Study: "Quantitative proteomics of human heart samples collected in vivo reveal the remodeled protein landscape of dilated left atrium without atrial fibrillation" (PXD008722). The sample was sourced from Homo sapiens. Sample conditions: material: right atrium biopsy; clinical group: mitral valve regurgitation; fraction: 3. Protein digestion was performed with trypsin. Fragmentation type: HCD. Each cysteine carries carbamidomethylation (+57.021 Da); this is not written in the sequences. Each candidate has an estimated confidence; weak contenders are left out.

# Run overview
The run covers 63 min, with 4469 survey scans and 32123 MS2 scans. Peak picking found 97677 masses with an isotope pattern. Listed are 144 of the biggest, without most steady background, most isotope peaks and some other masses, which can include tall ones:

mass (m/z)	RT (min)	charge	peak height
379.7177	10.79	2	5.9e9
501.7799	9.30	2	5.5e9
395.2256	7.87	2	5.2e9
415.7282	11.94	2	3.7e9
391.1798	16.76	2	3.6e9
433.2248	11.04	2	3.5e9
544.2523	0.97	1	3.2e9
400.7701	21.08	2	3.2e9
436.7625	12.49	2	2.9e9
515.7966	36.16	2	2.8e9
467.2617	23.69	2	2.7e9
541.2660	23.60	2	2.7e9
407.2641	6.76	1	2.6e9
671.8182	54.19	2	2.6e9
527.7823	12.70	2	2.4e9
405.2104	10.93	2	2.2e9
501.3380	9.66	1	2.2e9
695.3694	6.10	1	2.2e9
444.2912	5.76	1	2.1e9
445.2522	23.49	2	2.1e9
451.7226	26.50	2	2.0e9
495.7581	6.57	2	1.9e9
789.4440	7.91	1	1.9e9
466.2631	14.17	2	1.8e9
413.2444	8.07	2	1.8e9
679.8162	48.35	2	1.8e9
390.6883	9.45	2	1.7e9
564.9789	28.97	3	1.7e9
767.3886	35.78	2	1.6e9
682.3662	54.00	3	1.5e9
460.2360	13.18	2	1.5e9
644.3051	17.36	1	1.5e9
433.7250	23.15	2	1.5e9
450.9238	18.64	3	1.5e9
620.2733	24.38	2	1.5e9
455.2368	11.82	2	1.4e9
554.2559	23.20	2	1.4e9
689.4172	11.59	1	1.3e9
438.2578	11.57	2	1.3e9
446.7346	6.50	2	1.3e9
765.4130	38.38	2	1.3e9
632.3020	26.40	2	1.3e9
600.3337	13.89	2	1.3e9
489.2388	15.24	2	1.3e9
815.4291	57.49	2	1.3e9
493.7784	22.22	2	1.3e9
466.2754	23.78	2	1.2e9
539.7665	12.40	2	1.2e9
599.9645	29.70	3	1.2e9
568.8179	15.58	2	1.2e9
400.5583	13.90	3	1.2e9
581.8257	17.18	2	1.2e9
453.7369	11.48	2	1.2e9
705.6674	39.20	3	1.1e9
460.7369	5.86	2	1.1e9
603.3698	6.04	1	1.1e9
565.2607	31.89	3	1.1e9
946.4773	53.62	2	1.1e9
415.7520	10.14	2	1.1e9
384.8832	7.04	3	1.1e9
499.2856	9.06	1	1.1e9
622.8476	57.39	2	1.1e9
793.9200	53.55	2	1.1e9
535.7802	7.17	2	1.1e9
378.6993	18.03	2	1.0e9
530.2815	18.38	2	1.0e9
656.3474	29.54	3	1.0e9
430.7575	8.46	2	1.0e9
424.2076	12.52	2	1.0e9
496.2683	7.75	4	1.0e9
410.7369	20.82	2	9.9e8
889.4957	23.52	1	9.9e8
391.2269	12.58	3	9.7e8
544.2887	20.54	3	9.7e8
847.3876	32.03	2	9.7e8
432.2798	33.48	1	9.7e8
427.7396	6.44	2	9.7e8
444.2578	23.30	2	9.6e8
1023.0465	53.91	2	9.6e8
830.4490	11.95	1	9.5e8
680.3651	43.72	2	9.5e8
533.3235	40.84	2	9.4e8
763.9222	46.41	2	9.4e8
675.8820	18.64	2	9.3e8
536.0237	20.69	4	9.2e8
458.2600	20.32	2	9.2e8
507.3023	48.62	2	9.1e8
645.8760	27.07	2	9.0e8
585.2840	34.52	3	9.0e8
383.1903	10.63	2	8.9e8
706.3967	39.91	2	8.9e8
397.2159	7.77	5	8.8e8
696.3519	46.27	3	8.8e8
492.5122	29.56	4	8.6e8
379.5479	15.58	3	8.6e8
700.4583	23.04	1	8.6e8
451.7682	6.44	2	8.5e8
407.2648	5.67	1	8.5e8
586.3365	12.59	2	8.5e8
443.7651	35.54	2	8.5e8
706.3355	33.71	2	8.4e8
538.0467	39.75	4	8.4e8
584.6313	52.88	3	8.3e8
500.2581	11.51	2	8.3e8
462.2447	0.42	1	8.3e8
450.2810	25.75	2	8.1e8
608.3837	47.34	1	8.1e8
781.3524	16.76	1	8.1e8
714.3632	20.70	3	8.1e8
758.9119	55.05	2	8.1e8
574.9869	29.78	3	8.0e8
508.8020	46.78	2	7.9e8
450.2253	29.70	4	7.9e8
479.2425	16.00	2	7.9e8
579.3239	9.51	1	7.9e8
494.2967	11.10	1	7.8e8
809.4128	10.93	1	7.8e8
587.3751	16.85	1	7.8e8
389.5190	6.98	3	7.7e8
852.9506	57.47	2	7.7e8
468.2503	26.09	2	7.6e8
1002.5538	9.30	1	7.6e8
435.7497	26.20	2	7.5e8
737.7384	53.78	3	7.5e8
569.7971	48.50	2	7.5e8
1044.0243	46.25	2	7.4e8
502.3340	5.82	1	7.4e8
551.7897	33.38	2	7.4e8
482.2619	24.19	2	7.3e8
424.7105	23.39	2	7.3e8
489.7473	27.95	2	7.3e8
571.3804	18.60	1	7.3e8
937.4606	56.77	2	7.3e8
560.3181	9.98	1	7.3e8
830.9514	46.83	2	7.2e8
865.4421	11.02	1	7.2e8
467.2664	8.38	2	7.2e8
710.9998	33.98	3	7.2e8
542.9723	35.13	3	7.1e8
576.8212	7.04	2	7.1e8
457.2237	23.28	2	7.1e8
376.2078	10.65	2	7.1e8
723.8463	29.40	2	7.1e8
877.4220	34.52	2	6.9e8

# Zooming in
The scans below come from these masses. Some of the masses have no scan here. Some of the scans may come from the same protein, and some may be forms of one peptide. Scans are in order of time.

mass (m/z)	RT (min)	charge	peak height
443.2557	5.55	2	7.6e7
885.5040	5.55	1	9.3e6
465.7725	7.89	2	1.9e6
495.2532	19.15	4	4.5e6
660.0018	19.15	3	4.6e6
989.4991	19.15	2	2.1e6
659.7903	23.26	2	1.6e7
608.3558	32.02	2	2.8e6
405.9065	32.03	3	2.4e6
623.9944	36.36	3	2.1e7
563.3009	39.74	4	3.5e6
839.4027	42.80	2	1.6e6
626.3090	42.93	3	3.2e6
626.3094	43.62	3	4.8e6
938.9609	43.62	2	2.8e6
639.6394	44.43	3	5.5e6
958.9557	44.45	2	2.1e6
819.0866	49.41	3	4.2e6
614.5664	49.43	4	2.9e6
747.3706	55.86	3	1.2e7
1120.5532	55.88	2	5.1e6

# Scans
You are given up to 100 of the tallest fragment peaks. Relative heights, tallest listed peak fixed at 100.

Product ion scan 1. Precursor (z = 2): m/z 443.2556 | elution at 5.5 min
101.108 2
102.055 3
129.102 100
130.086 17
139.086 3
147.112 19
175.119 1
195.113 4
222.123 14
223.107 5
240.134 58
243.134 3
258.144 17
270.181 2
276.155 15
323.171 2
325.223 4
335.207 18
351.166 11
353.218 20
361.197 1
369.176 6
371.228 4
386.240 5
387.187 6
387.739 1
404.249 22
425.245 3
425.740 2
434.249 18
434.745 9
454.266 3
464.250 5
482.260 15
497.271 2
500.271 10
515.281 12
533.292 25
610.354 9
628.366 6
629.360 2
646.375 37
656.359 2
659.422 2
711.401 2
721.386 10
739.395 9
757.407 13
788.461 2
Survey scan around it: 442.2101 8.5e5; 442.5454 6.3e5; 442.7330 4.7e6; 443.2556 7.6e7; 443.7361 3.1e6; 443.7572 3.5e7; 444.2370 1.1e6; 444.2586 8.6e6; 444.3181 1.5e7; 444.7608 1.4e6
Explained peaks:
147.112,y1 +K
276.155,y2 +E
404.249,y3 +K
533.292,y4 +E
646.375,y5 +L
387.739,y6^2 +K
240.134,b2 +[Gln->pyro-Glu]-QK
353.218,b3 +L
482.260,b4 +E
610.354,b5 +K
739.395,b6 +E
129.102,y1-H2O
130.086,y1-NH3
258.144,y2-H2O
386.240,y3-H2O
515.281,y4-H2O
628.366,y5-H2O
222.123,b2-H2O
223.107,b2-NH3
335.207,b3-H2O
464.250,b4-H2O
721.386,b6-H2O
361.197,b6-H2O^2
325.223,a3
454.266,a4
711.401,a6
434.249,prec-H2O^2
434.745,prec-NH3^2
243.134,int(LE)
369.176,int(EKE-H2O)
371.228,int(KLE)
387.187,int(EKE)
500.271,int(LEKE)
101.108,K immonium
102.055,E immonium
Best candidate: [Gln->pyro-Glu]-QKLEKEK
Estimated probability: 99%

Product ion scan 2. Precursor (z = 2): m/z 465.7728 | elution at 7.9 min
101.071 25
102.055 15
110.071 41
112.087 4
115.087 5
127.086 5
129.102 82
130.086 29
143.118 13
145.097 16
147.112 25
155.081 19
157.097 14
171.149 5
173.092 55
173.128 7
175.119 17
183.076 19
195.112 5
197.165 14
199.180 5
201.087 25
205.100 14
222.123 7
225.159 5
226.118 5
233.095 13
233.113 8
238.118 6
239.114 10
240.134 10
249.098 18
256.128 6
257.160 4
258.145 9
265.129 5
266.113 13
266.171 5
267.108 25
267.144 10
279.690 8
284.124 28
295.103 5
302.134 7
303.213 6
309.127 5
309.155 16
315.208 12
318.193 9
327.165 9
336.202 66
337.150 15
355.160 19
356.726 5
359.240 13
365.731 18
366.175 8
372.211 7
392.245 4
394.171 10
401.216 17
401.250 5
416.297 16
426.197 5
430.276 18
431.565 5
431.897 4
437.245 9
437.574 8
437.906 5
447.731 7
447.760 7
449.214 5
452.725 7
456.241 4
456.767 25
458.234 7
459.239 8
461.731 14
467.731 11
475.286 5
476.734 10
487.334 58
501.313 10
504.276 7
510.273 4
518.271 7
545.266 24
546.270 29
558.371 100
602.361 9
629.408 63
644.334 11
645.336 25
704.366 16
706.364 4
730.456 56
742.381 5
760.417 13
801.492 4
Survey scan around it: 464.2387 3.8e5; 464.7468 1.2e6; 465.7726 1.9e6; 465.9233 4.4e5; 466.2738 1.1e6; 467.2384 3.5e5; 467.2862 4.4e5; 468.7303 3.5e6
Explained peaks:
147.112,y1 +K
303.213,y2 +R
416.297,y3 +L
487.334,y4 +A
558.371,y5 +A
279.690,y5^2
629.408,y6 +A
315.208,y6^2
730.456,y7 +T
365.731,y7^2
801.492,y8 +A
401.250,y8^2
201.087,b2 +EA
302.134,b3 +T
129.102,y1-H2O
130.086,y1-NH3
356.726,y7-H2O^2
392.245,y8-H2O^2
183.076,b2-H2O
284.124,b3-H2O
355.160,b4-H2O
426.197,b5-H2O
102.055,a1
173.092,a2
456.767,prec-H2O^2
112.087,R-NH3 immonium
Best candidate: EATAAALRK
Estimated probability: 99%

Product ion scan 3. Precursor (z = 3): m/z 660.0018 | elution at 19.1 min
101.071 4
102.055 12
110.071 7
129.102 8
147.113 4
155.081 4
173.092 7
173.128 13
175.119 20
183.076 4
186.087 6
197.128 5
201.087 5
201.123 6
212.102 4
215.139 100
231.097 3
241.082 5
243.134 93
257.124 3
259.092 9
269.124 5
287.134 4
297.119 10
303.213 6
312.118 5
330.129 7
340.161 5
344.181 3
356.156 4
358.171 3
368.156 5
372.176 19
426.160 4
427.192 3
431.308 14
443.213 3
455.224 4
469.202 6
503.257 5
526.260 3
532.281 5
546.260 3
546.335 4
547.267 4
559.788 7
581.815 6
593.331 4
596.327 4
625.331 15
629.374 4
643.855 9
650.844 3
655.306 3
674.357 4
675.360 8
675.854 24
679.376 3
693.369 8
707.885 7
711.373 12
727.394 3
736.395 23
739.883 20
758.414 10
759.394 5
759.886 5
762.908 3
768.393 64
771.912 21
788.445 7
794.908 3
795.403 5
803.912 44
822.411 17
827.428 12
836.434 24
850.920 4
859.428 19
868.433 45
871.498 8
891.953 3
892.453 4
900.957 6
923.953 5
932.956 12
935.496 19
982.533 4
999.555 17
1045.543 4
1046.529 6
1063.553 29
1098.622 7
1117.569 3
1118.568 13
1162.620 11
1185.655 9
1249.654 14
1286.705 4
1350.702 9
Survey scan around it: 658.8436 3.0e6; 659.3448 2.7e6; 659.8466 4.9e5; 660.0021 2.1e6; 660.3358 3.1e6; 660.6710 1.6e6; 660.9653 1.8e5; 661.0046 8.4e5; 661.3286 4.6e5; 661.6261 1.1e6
Explained peaks:
175.119,y1 +R
303.213,y2 +K
431.308,y3 +K
546.335,y4 +N[Deamidated]
693.369,y5 +M[Oxidation]
822.411,y6 +E
935.496,y7 +I
1063.553,y8 +Q
532.281,y8^2
1162.620,y9 +V
581.815,y9^2
1249.654,y10 +S
625.331,y10^2
1350.702,y11 +T
675.854,y11^2
711.373,y12^2 +A
739.883,y13^2 +G
768.393,y14^2 +G
803.912,y15^2 +A
868.433,y16^2 +E
932.956,y17^2 +E
243.134,b2 +LE
372.176,b3 +E
443.213,b4 +A
629.374,y5-CH4SO
758.414,y6-CH4SO
871.498,y7-CH4SO
999.555,y8-CH4SO
1045.543,y8-H2O
1046.529,y8-NH3
1098.622,y9-CH4SO
1185.655,y10-CH4SO
593.331,y10-CH4SO^2
1286.705,y11-CH4SO
643.855,y11-CH4SO^2
679.376,y12-CH4SO^2
707.885,y13-CH4SO^2
736.395,y14-CH4SO^2
759.394,y14-H2O^2
759.886,y14-NH3^2
771.912,y15-CH4SO^2
794.908,y15-H2O^2
795.403,y15-NH3^2
836.434,y16-CH4SO^2
859.428,y16-H2O^2
900.957,y17-CH4SO^2
923.953,y17-H2O^2
215.139,a2
344.181,a3
155.081,int(AT-H2O)
173.092,int(AT)
183.076,int(EA-H2O)
186.087,int(AGG)
201.087,int(EA)
231.097,int(EE-CO)
241.082,int(EE-H2O)
257.124,int(AGGA)
259.092,int(EE)
287.134,int(GGAT)
312.118,int(EEA-H2O)
330.129,int(EEA)
101.071,Q immonium
102.055,E immonium
Best candidate: LEEAGGATSVQIEM[Oxidation]N[Deamidated]KKR
Estimated probability: 99%

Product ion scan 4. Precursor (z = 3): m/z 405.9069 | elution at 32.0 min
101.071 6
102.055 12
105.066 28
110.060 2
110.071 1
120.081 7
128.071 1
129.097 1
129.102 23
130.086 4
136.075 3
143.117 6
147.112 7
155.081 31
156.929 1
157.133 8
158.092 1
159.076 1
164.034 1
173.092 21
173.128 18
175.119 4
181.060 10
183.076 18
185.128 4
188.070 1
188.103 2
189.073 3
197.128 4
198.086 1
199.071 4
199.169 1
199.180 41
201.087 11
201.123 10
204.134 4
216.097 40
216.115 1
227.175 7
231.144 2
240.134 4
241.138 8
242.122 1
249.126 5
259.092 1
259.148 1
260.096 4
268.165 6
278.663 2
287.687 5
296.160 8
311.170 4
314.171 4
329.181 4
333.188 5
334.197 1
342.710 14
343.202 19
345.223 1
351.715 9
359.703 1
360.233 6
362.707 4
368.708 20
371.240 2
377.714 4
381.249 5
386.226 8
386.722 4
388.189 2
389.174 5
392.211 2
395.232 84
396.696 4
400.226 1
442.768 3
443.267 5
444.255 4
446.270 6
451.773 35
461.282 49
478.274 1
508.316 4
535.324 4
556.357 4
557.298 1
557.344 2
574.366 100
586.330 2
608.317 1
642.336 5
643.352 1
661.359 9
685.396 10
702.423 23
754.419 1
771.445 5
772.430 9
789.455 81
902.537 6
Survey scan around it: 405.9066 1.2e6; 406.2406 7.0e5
Explained peaks:
147.112,y1 +K
204.134,y2 +G
360.233,y3 +R
461.282,y4 +T
231.144,y4^2
574.366,y5 +L
287.687,y5^2
702.423,y6 +Q
351.715,y6^2
789.455,y7 +S
395.232,y7^2
902.537,y8 +I
451.773,y8^2
508.316,y9^2 +L
201.087,b2 +EA
314.171,b3 +L
129.102,y1-H2O
130.086,y1-NH3
443.267,y4-H2O
444.255,y4-NH3
556.357,y5-H2O
557.344,y5-NH3
685.396,y6-NH3
342.710,y6-H2O^2
771.445,y7-H2O
772.430,y7-NH3
386.226,y7-H2O^2
386.722,y7-NH3^2
442.768,y8-H2O^2
535.324,y10-NH3^2
183.076,b2-H2O
296.160,b3-H2O
102.055,a1
173.092,a2
400.226,prec-NH3^3
157.133,int(AL-CO)
173.128,int(IS-CO)
185.128,int(AL)
188.103,int(SQ-CO)
198.086,int(SQ-H2O)
199.180,int(LI-CO)
201.123,int(IS)
216.097,int(SQ)
227.175,int(LI)
311.170,int(ISQ-H2O)
329.181,int(ISQ)
371.240,int(LTR)
101.071,Q immonium
Best candidate: EALISQLTRGK
Estimated probability: 99%

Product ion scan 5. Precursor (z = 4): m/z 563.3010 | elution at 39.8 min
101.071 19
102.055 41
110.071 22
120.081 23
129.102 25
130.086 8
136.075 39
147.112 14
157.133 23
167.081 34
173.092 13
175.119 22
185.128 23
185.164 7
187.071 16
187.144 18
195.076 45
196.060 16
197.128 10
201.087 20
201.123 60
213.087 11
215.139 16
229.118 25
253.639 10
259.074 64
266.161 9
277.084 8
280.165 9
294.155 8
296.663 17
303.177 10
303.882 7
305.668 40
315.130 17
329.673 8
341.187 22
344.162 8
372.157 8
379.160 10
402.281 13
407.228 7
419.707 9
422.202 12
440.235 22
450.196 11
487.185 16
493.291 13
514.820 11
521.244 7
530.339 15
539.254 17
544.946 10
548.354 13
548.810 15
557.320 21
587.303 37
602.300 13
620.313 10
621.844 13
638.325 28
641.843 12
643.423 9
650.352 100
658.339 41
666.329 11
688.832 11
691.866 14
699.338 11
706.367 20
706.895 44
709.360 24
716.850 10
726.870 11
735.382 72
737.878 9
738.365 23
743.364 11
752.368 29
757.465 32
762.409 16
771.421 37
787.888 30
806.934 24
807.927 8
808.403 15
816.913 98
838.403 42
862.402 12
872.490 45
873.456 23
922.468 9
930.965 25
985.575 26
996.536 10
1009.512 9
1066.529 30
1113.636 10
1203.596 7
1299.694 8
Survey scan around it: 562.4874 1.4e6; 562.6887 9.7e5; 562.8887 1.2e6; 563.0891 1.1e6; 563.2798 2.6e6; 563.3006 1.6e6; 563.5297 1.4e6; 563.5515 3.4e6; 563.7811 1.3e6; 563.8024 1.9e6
Explained peaks:
147.112,y1 +K
402.281,y3 +RV
530.339,y4 +Q
643.423,y5 +L
757.465,y6 +N
872.490,y7 +D
985.575,y8 +I
493.291,y8^2
1113.636,y9 +Q
557.320,y9^2
621.844,y10^2 +E
1299.694,y11 +G
650.352,y11^2
706.895,y12^2 +L
771.421,y13^2 +E
806.934,y14^2 +A
266.161,b2 +KH
539.254,b5 +ADS
638.325,b6 +V
709.360,b7 +A
838.403,b8 +E
419.707,b8^2
129.102,y1-H2O
130.086,y1-NH3
548.810,y9-NH3^2
641.843,y11-NH3^2
762.409,y13-H2O^2
521.244,b5-H2O
620.313,b6-H2O
738.365,b14-H2O^2
315.130,int(GEQ)
101.071,Q immonium
102.055,E immonium
110.071,H immonium
Best candidate: KHADSVAELGEQIDNLQRVK
Estimated probability: 99%

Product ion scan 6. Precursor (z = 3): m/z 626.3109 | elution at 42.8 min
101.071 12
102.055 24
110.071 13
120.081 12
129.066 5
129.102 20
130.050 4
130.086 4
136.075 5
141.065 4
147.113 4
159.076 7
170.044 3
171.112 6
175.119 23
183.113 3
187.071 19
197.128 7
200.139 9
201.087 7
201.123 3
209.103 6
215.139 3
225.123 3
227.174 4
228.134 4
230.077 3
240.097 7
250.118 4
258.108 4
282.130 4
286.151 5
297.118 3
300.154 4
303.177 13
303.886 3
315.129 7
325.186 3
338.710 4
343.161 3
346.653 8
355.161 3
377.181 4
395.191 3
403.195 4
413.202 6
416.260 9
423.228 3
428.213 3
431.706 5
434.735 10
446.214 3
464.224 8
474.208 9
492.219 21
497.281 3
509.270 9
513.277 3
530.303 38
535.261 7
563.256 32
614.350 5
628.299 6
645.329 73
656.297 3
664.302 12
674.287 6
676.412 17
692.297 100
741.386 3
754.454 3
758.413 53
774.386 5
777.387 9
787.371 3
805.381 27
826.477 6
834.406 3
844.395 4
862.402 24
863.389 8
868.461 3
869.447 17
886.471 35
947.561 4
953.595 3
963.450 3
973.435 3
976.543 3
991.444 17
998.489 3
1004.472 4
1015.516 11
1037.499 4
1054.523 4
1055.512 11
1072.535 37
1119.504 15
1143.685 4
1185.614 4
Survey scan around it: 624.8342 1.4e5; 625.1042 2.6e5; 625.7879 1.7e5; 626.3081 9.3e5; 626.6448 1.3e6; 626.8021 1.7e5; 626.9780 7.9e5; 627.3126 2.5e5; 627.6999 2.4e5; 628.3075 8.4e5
Explained peaks:
175.119,y1 +R
303.177,y2 +Q
416.260,y3 +L
530.303,y4 +N
645.329,y5 +D
758.413,y6 +I
886.471,y7 +Q
1015.516,y8 +E
1072.535,y9 +G
1185.614,y10 +L
209.103,b2 +HA
492.219,b5 +D[Dehydrated]SV
563.256,b6 +A
282.130,b6^2
692.297,b7 +E
346.653,b7^2
805.381,b8 +L
403.195,b8^2
862.402,b9 +G
431.706,b9^2
991.444,b10 +E
1119.504,b11 +Q
286.151,y2-NH3
513.277,y4-NH3
628.299,y5-NH3
741.386,y6-NH3
868.461,y7-H2O
869.447,y7-NH3
434.735,y7-H2O^2
998.489,y8-NH3
1054.523,y9-H2O
1055.512,y9-NH3
474.208,b5-H2O
674.287,b7-H2O
787.371,b8-H2O
844.395,b9-H2O
973.435,b10-H2O
464.224,a5
535.261,a6
664.302,a7
777.387,a8
834.406,a9
963.450,a10
159.076,int(GE-CO)
171.112,int(VA)
187.071,int(GE)
200.139,int(NL-CO)
201.087,int(AE)
228.134,int(NL)
230.077,int(DN)
240.097,int(EQ-H2O)
258.108,int(EQ)
297.118,int(GEQ-H2O)
300.154,int(VAE)
315.129,int(GEQ)
343.161,int(IDN)
355.161,int(AD[Dehydrated]SV)
428.213,int(LGEQ)
101.071,Q immonium
102.055,E immonium
110.071,H immonium
Best candidate: HAD[Dehydrated]SVAELGEQIDNLQR
Estimated probability: 65%
Next best: HADS[Dehydrated]VAELGEQIDNLQR (prob. 20%)
The peaks do not settle the modification site.

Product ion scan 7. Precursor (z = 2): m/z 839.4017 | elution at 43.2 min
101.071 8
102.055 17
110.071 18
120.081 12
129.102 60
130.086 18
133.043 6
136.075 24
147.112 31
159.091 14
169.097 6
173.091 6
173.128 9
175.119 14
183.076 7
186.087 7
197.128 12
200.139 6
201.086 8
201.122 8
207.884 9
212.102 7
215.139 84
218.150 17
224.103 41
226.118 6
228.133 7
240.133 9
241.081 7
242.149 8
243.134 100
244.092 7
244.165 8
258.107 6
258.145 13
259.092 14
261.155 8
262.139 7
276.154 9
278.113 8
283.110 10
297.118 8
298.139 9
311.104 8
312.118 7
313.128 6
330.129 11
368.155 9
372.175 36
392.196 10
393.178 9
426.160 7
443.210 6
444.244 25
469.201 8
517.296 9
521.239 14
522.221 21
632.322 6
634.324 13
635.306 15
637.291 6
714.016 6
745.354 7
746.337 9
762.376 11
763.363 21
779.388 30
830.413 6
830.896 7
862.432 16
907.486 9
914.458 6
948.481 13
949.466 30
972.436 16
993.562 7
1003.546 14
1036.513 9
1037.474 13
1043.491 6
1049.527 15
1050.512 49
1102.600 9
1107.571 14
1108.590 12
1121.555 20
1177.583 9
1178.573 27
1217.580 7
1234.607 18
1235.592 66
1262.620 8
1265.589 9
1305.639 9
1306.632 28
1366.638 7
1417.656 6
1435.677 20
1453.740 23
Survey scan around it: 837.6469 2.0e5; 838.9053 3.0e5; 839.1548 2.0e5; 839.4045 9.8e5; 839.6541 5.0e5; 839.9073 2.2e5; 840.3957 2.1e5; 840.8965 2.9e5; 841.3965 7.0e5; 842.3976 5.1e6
Compared with scan 3, the neutral mass is about 300.19 Da lighter. Shared peaks include scan 3's b2, b3 and b4. Moved by the same mass: that scan's y5 to 393.178 (y3 here), y6 to 522.221 (y4 here), y7 to 635.306 (y5 here), y8 to 763.363 (y6 here), y9 to 862.432 (y7 here).
Explained peaks:
147.112,y1 +K
262.139,y2 +N[Deamidated]
393.178,y3 +M
522.221,y4 +E
635.306,y5 +I
763.363,y6 +Q
862.432,y7 +V
949.466,y8 +S
1050.512,y9 +T
1121.555,y10 +A
1178.573,y11 +G
1235.592,y12 +G
1306.632,y13 +A
1435.677,y14 +E
243.134,b2 +LE
372.175,b3 +E
443.210,b4 +A
1043.491,b11
129.102,y1-H2O
130.086,y1-NH3
745.354,y6-H2O
746.337,y6-NH3
1217.580,y12-H2O
1417.656,y14-H2O
215.139,a2
830.896,prec-NH3^2
173.091,int(AT)
183.076,int(EA-H2O)
186.087,int(AGG)
200.139,int(VQ-CO)
201.086,int(EA)
228.133,int(VQ)
241.081,int(EE-H2O)
242.149,int(QI)
258.107,int(EAG)
259.092,int(EE)
312.118,int(EEA-H2O)
330.129,int(EEA)
101.071,Q immonium
102.055,E immonium
Best candidate: LEEAGGATSVQIEMN[Deamidated]K
Estimated probability: 95%

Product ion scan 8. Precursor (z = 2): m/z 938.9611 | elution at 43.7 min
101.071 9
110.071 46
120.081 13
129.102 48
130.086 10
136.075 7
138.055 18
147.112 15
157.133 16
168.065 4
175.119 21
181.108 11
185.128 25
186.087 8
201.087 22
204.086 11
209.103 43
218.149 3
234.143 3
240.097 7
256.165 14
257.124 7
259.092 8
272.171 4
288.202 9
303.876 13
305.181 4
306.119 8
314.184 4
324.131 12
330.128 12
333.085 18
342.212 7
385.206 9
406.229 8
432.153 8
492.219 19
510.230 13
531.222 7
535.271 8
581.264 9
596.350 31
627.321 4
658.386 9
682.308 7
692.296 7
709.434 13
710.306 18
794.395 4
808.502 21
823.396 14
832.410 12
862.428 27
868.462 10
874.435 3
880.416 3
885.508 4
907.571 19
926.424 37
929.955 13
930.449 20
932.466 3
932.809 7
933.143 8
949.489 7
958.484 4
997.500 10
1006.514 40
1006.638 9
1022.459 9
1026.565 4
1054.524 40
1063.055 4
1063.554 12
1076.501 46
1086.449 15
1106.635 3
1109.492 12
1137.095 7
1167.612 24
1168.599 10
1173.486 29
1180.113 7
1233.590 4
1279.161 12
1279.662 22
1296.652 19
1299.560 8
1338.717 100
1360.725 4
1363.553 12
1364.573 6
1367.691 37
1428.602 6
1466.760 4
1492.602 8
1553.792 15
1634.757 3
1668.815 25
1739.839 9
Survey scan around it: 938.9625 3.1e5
Explained peaks:
175.119,y1 +R
627.321,y5
868.462,y7 +QI
997.500,y8 +E
1054.524,y9 +G
1167.612,y10 +L
1296.652,y11 +E
1367.691,y12 +A
1466.760,y13 +V
1553.792,y14 +S
1668.815,y15 +D
1739.839,y16 +A
209.103,b2 +HA
324.131,b3 +D
510.230,b5 +SV
581.264,b6 +A
710.306,b7 +E
823.396,b8 +L
880.416,b9 +G
306.119,b3-H2O
492.219,b5-H2O
692.296,b7-H2O
181.108,a2
929.955,prec-H2O^2
930.449,prec-NH3^2
101.071,Q immonium
110.071,H immonium
Best candidate: HADSVAELGEQID[Dehydrated]NLQR
Estimated probability: 85%

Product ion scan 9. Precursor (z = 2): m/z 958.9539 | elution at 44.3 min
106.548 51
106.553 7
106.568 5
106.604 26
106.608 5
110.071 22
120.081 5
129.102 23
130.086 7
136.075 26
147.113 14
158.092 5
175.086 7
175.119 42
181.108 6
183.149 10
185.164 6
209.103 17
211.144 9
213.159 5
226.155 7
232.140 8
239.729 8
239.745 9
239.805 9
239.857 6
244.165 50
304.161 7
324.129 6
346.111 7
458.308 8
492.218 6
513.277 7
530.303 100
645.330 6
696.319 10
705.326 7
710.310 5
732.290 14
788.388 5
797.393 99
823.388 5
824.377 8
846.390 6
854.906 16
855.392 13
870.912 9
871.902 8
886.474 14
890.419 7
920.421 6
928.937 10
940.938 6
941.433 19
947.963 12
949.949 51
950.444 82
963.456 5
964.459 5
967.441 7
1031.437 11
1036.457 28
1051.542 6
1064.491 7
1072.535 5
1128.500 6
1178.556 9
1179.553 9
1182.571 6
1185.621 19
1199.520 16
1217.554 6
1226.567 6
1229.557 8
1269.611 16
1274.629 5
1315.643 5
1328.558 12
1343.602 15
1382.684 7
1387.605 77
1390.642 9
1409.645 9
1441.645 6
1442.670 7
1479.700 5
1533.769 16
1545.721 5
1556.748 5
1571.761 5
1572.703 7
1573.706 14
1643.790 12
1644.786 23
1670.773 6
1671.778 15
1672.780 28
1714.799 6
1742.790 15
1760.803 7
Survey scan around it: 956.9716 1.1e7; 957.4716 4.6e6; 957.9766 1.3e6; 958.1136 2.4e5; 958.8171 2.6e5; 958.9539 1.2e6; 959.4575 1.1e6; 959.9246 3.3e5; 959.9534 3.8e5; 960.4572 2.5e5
Relative to scan 8, this peptide measures about 39.99 Da heavier. Recurring here: that scan's b2, b3, b7, b8 and y1.
Explained peaks:
175.119,y1 +R
530.303,y4 +NLQ
645.330,y5 +D
886.474,y7 +QI
797.393,y14^2
854.906,y15^2 +D
890.419,y16^2 +A
209.103,b2 +HA
324.129,b3 +D
710.310,b7
823.388,b8 +L
1031.437,b10 +GE[Cation:Na]
1387.605,b13 +QID
1742.790,b16 +NLQ
871.902,b16^2
158.092,y1-NH3
513.277,y4-NH3
1390.642,y12-NH3
788.388,y14-H2O^2
846.390,y15-NH3^2
492.218,b5-H2O
181.108,a2
1714.799,a16
949.949,prec-H2O^2
950.444,prec-NH3^2
110.071,H immonium
Best candidate: HADSVAELGEQIDNLQR and a sodium ion in place of a proton (+21.982 Da), position not fixed by the fragments
Estimated probability: 90%

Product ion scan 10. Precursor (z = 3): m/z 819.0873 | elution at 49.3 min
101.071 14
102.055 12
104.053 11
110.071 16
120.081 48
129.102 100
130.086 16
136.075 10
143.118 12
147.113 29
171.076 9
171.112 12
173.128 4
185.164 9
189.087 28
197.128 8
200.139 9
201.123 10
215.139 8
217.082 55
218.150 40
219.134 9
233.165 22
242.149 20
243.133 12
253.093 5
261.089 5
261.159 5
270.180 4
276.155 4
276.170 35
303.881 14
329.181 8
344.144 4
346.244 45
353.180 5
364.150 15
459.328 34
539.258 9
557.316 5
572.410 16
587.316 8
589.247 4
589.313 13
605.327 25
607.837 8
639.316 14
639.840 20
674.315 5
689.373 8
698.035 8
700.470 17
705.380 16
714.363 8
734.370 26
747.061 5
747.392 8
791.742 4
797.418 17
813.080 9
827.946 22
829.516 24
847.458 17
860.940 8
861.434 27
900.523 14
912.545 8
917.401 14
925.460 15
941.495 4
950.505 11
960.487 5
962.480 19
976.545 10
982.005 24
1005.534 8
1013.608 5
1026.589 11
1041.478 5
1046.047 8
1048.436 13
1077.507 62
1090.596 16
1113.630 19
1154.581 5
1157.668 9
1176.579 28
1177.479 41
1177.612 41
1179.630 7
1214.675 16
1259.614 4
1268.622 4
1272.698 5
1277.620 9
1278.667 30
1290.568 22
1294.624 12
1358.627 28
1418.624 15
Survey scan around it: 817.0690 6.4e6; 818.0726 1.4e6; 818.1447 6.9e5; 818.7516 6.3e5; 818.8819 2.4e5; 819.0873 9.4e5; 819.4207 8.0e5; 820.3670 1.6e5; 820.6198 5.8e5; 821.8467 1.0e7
Explained peaks:
147.113,y1 +K
218.150,y2 +A
346.244,y3 +K
459.328,y4 +I
572.410,y5 +I
700.470,y6 +Q
829.516,y7 +E
976.545,y8 +M[Oxidation]
1090.596,y9 +N
1177.612,y10 +S
589.313,y10^2
1278.667,y11 +T
639.840,y11^2
689.373,y12^2 +V
860.940,y15^2 +LDD
925.460,y16^2 +E
982.005,y17^2 +L
1046.047,y18^2 +K
217.082,b2 +SE
364.150,b3 +F
605.327,b5 +KL
734.370,b6 +E
847.458,b7 +L
962.480,b8 +D
1077.507,b9 +D
539.258,b9^2
1176.579,b10 +V
1277.620,b11 +T
639.316,b11^2
1154.581,b20^2
129.102,y1-H2O
130.086,y1-NH3
200.139,y2-H2O
201.123,y2-NH3
912.545,y8-CH4SO
1026.589,y9-CH4SO
1113.630,y10-CH4SO
557.316,y10-CH4SO^2
1214.675,y11-CH4SO
607.837,y11-CH4SO^2
587.316,b5-H2O
1259.614,b11-H2O
674.315,b12-NH3^2
189.087,a2
797.418,prec-CH4SO^3
813.080,prec-NH3^3
215.139,int(LE-CO)
242.149,int(QI)
243.133,int(LE)
276.170,int(FK)
344.144,int(LDD)
101.071,Q immonium
102.055,E immonium
104.053,M immonium
120.081,F immonium
861.434,y15^2+i
Best candidate: SEFKLELDDVTSNM[Oxidation]EQIIKAK isolated at M+1
Estimated probability: 99%

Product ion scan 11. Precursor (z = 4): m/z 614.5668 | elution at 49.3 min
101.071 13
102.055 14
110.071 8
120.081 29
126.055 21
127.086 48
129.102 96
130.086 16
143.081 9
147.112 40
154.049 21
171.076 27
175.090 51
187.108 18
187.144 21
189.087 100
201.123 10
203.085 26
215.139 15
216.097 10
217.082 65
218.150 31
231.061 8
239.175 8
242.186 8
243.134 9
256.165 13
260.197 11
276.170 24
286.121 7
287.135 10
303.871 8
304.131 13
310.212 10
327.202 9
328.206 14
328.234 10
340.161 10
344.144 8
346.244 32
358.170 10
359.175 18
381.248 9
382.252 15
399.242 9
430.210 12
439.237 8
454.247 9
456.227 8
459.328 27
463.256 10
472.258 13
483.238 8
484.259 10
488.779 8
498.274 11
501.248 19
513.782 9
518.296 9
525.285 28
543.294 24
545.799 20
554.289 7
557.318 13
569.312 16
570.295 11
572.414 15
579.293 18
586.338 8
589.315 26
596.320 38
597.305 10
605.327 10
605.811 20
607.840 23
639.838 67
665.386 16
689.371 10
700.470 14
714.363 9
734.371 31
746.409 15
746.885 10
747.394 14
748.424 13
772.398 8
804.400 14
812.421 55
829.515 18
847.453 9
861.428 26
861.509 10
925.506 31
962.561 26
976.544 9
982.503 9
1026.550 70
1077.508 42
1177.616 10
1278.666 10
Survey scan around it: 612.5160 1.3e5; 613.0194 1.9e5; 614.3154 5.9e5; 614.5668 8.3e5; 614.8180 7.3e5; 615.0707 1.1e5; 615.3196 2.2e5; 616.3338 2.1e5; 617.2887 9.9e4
Explained peaks:
147.112,y1 +K
218.150,y2 +A
346.244,y3 +K
459.328,y4 +I
572.414,y5 +I
700.470,y6 +Q
829.515,y7 +E
976.544,y8 +M[Oxidation]
488.779,y8^2
545.799,y9^2 +N
1177.616,y10 +S
589.315,y10^2
1278.666,y11 +T
639.838,y11^2
689.371,y12^2 +V
746.885,y13^2 +D
804.400,y14^2 +D
217.082,b2 +SE
605.327,b5 +FKL
734.371,b6 +E
847.453,b7 +L
1077.508,b9 +DD
129.102,y1-H2O
130.086,y1-NH3
201.123,y2-NH3
328.234,y3-H2O
557.318,y10-CH4SO^2
607.840,y11-CH4SO^2
772.398,y14-CH4SO^2
359.175,b6-NH3^2
189.087,a2
344.144,int(LDD)
518.296,int(EFKL)
101.071,Q immonium
102.055,E immonium
120.081,F immonium
Best candidate: SEFKLELDDVTSNM[Oxidation]EQIIKAK isolated at M+1
Estimated probability: 99%

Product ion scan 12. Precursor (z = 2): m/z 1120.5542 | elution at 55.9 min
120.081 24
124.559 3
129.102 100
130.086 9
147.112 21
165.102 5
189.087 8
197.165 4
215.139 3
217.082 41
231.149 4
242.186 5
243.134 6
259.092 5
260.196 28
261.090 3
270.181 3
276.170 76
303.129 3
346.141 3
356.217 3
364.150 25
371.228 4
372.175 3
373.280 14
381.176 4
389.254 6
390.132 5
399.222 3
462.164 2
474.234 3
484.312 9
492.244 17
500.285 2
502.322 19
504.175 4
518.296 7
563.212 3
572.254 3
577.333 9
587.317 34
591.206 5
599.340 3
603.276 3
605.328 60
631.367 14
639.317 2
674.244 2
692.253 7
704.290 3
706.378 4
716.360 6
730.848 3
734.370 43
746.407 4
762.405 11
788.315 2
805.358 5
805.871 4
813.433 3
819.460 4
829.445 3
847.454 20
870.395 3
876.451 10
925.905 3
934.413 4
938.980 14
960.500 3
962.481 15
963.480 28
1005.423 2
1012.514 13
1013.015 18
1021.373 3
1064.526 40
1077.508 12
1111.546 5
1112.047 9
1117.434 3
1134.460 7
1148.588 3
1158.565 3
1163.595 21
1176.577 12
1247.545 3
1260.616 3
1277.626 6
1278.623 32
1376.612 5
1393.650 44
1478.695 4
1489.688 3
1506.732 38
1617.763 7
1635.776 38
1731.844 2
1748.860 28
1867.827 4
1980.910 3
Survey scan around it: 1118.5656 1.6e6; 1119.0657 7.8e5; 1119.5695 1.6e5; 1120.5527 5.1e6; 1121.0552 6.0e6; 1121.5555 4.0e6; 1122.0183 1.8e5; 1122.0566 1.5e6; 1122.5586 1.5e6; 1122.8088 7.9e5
Explained peaks:
147.112,y1 +K
260.196,y2 +I
373.280,y3 +I
502.322,y4 +Q[Deamidated]
631.367,y5 +E
762.405,y6 +M
876.451,y7 +N
963.480,y8 +S
1064.526,y9 +T
1163.595,y10 +V
1278.623,y11 +D
1393.650,y12 +D
1506.732,y13 +L
1635.776,y14 +E
1748.860,y15 +L
938.980,y16^2 +K
1012.514,y17^2 +F
217.082,b2 +SE
364.150,b3 +F
492.244,b4 +K
605.328,b5 +L
734.370,b6 +E
847.454,b7 +L
962.481,b8 +D
1077.508,b9 +D
1176.577,b10 +V
1277.626,b11 +T
639.317,b11^2
1478.695,b13 +SN
1867.827,b16 +MEQ[Deamidated]
934.413,b16^2
1980.910,b17 +I
129.102,y1-H2O
130.086,y1-NH3
242.186,y2-H2O
484.312,y4-H2O
1376.612,y12-NH3
1617.763,y14-H2O
1731.844,y15-NH3
346.141,b3-H2O
474.234,b4-H2O
587.317,b5-H2O
716.360,b6-H2O
829.445,b7-H2O
1158.565,b10-H2O
730.848,b13-H2O^2
925.905,b16-NH3^2
189.087,a2
577.333,a5
706.378,a6
819.460,a7
1148.588,a10
1111.546,prec-H2O^2
1112.047,prec-NH3^2
215.139,int(LE-CO)
243.134,int(LE)
259.092,int(EQ[Deamidated])
261.090,int(ME)
276.170,int(FK)
303.129,int(TSN)
356.217,int(LEL)
371.228,int(KLE)
372.175,int(EQ[Deamidated]I)
389.254,int(FKL)
390.132,int(MEQ[Deamidated])
462.164,int(SNME)
504.175,int(NMEQ[Deamidated])
518.296,int(EFKL)
120.081,F immonium
1013.015,y17^2+i
Best candidate: SEFKLELDDVTSNMEQ[Deamidated]IIK
Estimated probability: 99%

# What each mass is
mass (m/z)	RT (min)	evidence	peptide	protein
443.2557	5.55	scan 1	[Gln->pyro-Glu]-QKLEKEK	MYH6 (or a close relative)
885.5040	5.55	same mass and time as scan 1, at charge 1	[Gln->pyro-Glu]-QKLEKEK	MYH6 (or a close relative)
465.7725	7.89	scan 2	EATAAALRK	MYH6 (or a close relative)
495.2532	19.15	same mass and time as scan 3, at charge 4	LEEAGGATSVQIEM[Oxidation]N[Deamidated]KKR	MYH6 (or a close relative)
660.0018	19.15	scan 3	LEEAGGATSVQIEM[Oxidation]N[Deamidated]KKR	MYH6 (or a close relative)
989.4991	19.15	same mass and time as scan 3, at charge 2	LEEAGGATSVQIEM[Oxidation]N[Deamidated]KKR	MYH6 (or a close relative)
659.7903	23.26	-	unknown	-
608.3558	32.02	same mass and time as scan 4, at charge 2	EALISQLTRGK	MYH6 (or a close relative)
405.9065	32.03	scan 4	EALISQLTRGK	MYH6 (or a close relative)
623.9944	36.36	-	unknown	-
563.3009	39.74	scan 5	KHADSVAELGEQIDNLQRVK	MYH6 (or a close relative)
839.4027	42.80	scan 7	LEEAGGATSVQIEMN[Deamidated]K	MYH6 (or a close relative)
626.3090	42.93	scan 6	HAD[Dehydrated]SVAELGEQIDNLQR (site uncertain)	MYH6 (or a close relative)
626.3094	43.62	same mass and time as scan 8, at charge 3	HADSVAELGEQID[Dehydrated]NLQR	MYH6 (or a close relative)
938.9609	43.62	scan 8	HADSVAELGEQID[Dehydrated]NLQR	MYH6 (or a close relative)
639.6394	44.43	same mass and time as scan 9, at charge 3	HADSVAELGEQIDNLQR plus a sodium ion in place of a proton (+21.982 Da), site not determined	MYH6 (or a close relative)
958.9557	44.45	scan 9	HADSVAELGEQIDNLQR + a sodium ion in place of a proton (+21.982 Da) (site open)	MYH6 (or a close relative)
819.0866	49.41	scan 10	SEFKLELDDVTSNM[Oxidation]EQIIKAK isolated at M+1	MYH6 (or a close relative)
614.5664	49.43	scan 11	SEFKLELDDVTSNM[Oxidation]EQIIKAK isolated at M+1	MYH6 (or a close relative)
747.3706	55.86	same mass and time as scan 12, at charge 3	SEFKLELDDVTSNMEQ[Deamidated]IIK	MYH6 (or a close relative)
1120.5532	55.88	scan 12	SEFKLELDDVTSNMEQ[Deamidated]IIK	MYH6 (or a close relative)

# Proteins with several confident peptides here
- Scans 1, 2, 3, 4, 5, 6, 7, 8, 9, 10, 11 and 12: 9 peptides of Myosin-6 (MYH6, P13533). These scans cover residues 1152-1169, 1188-1244 and 1297-1307 of its 1939 residues. Each could also come from a close relative.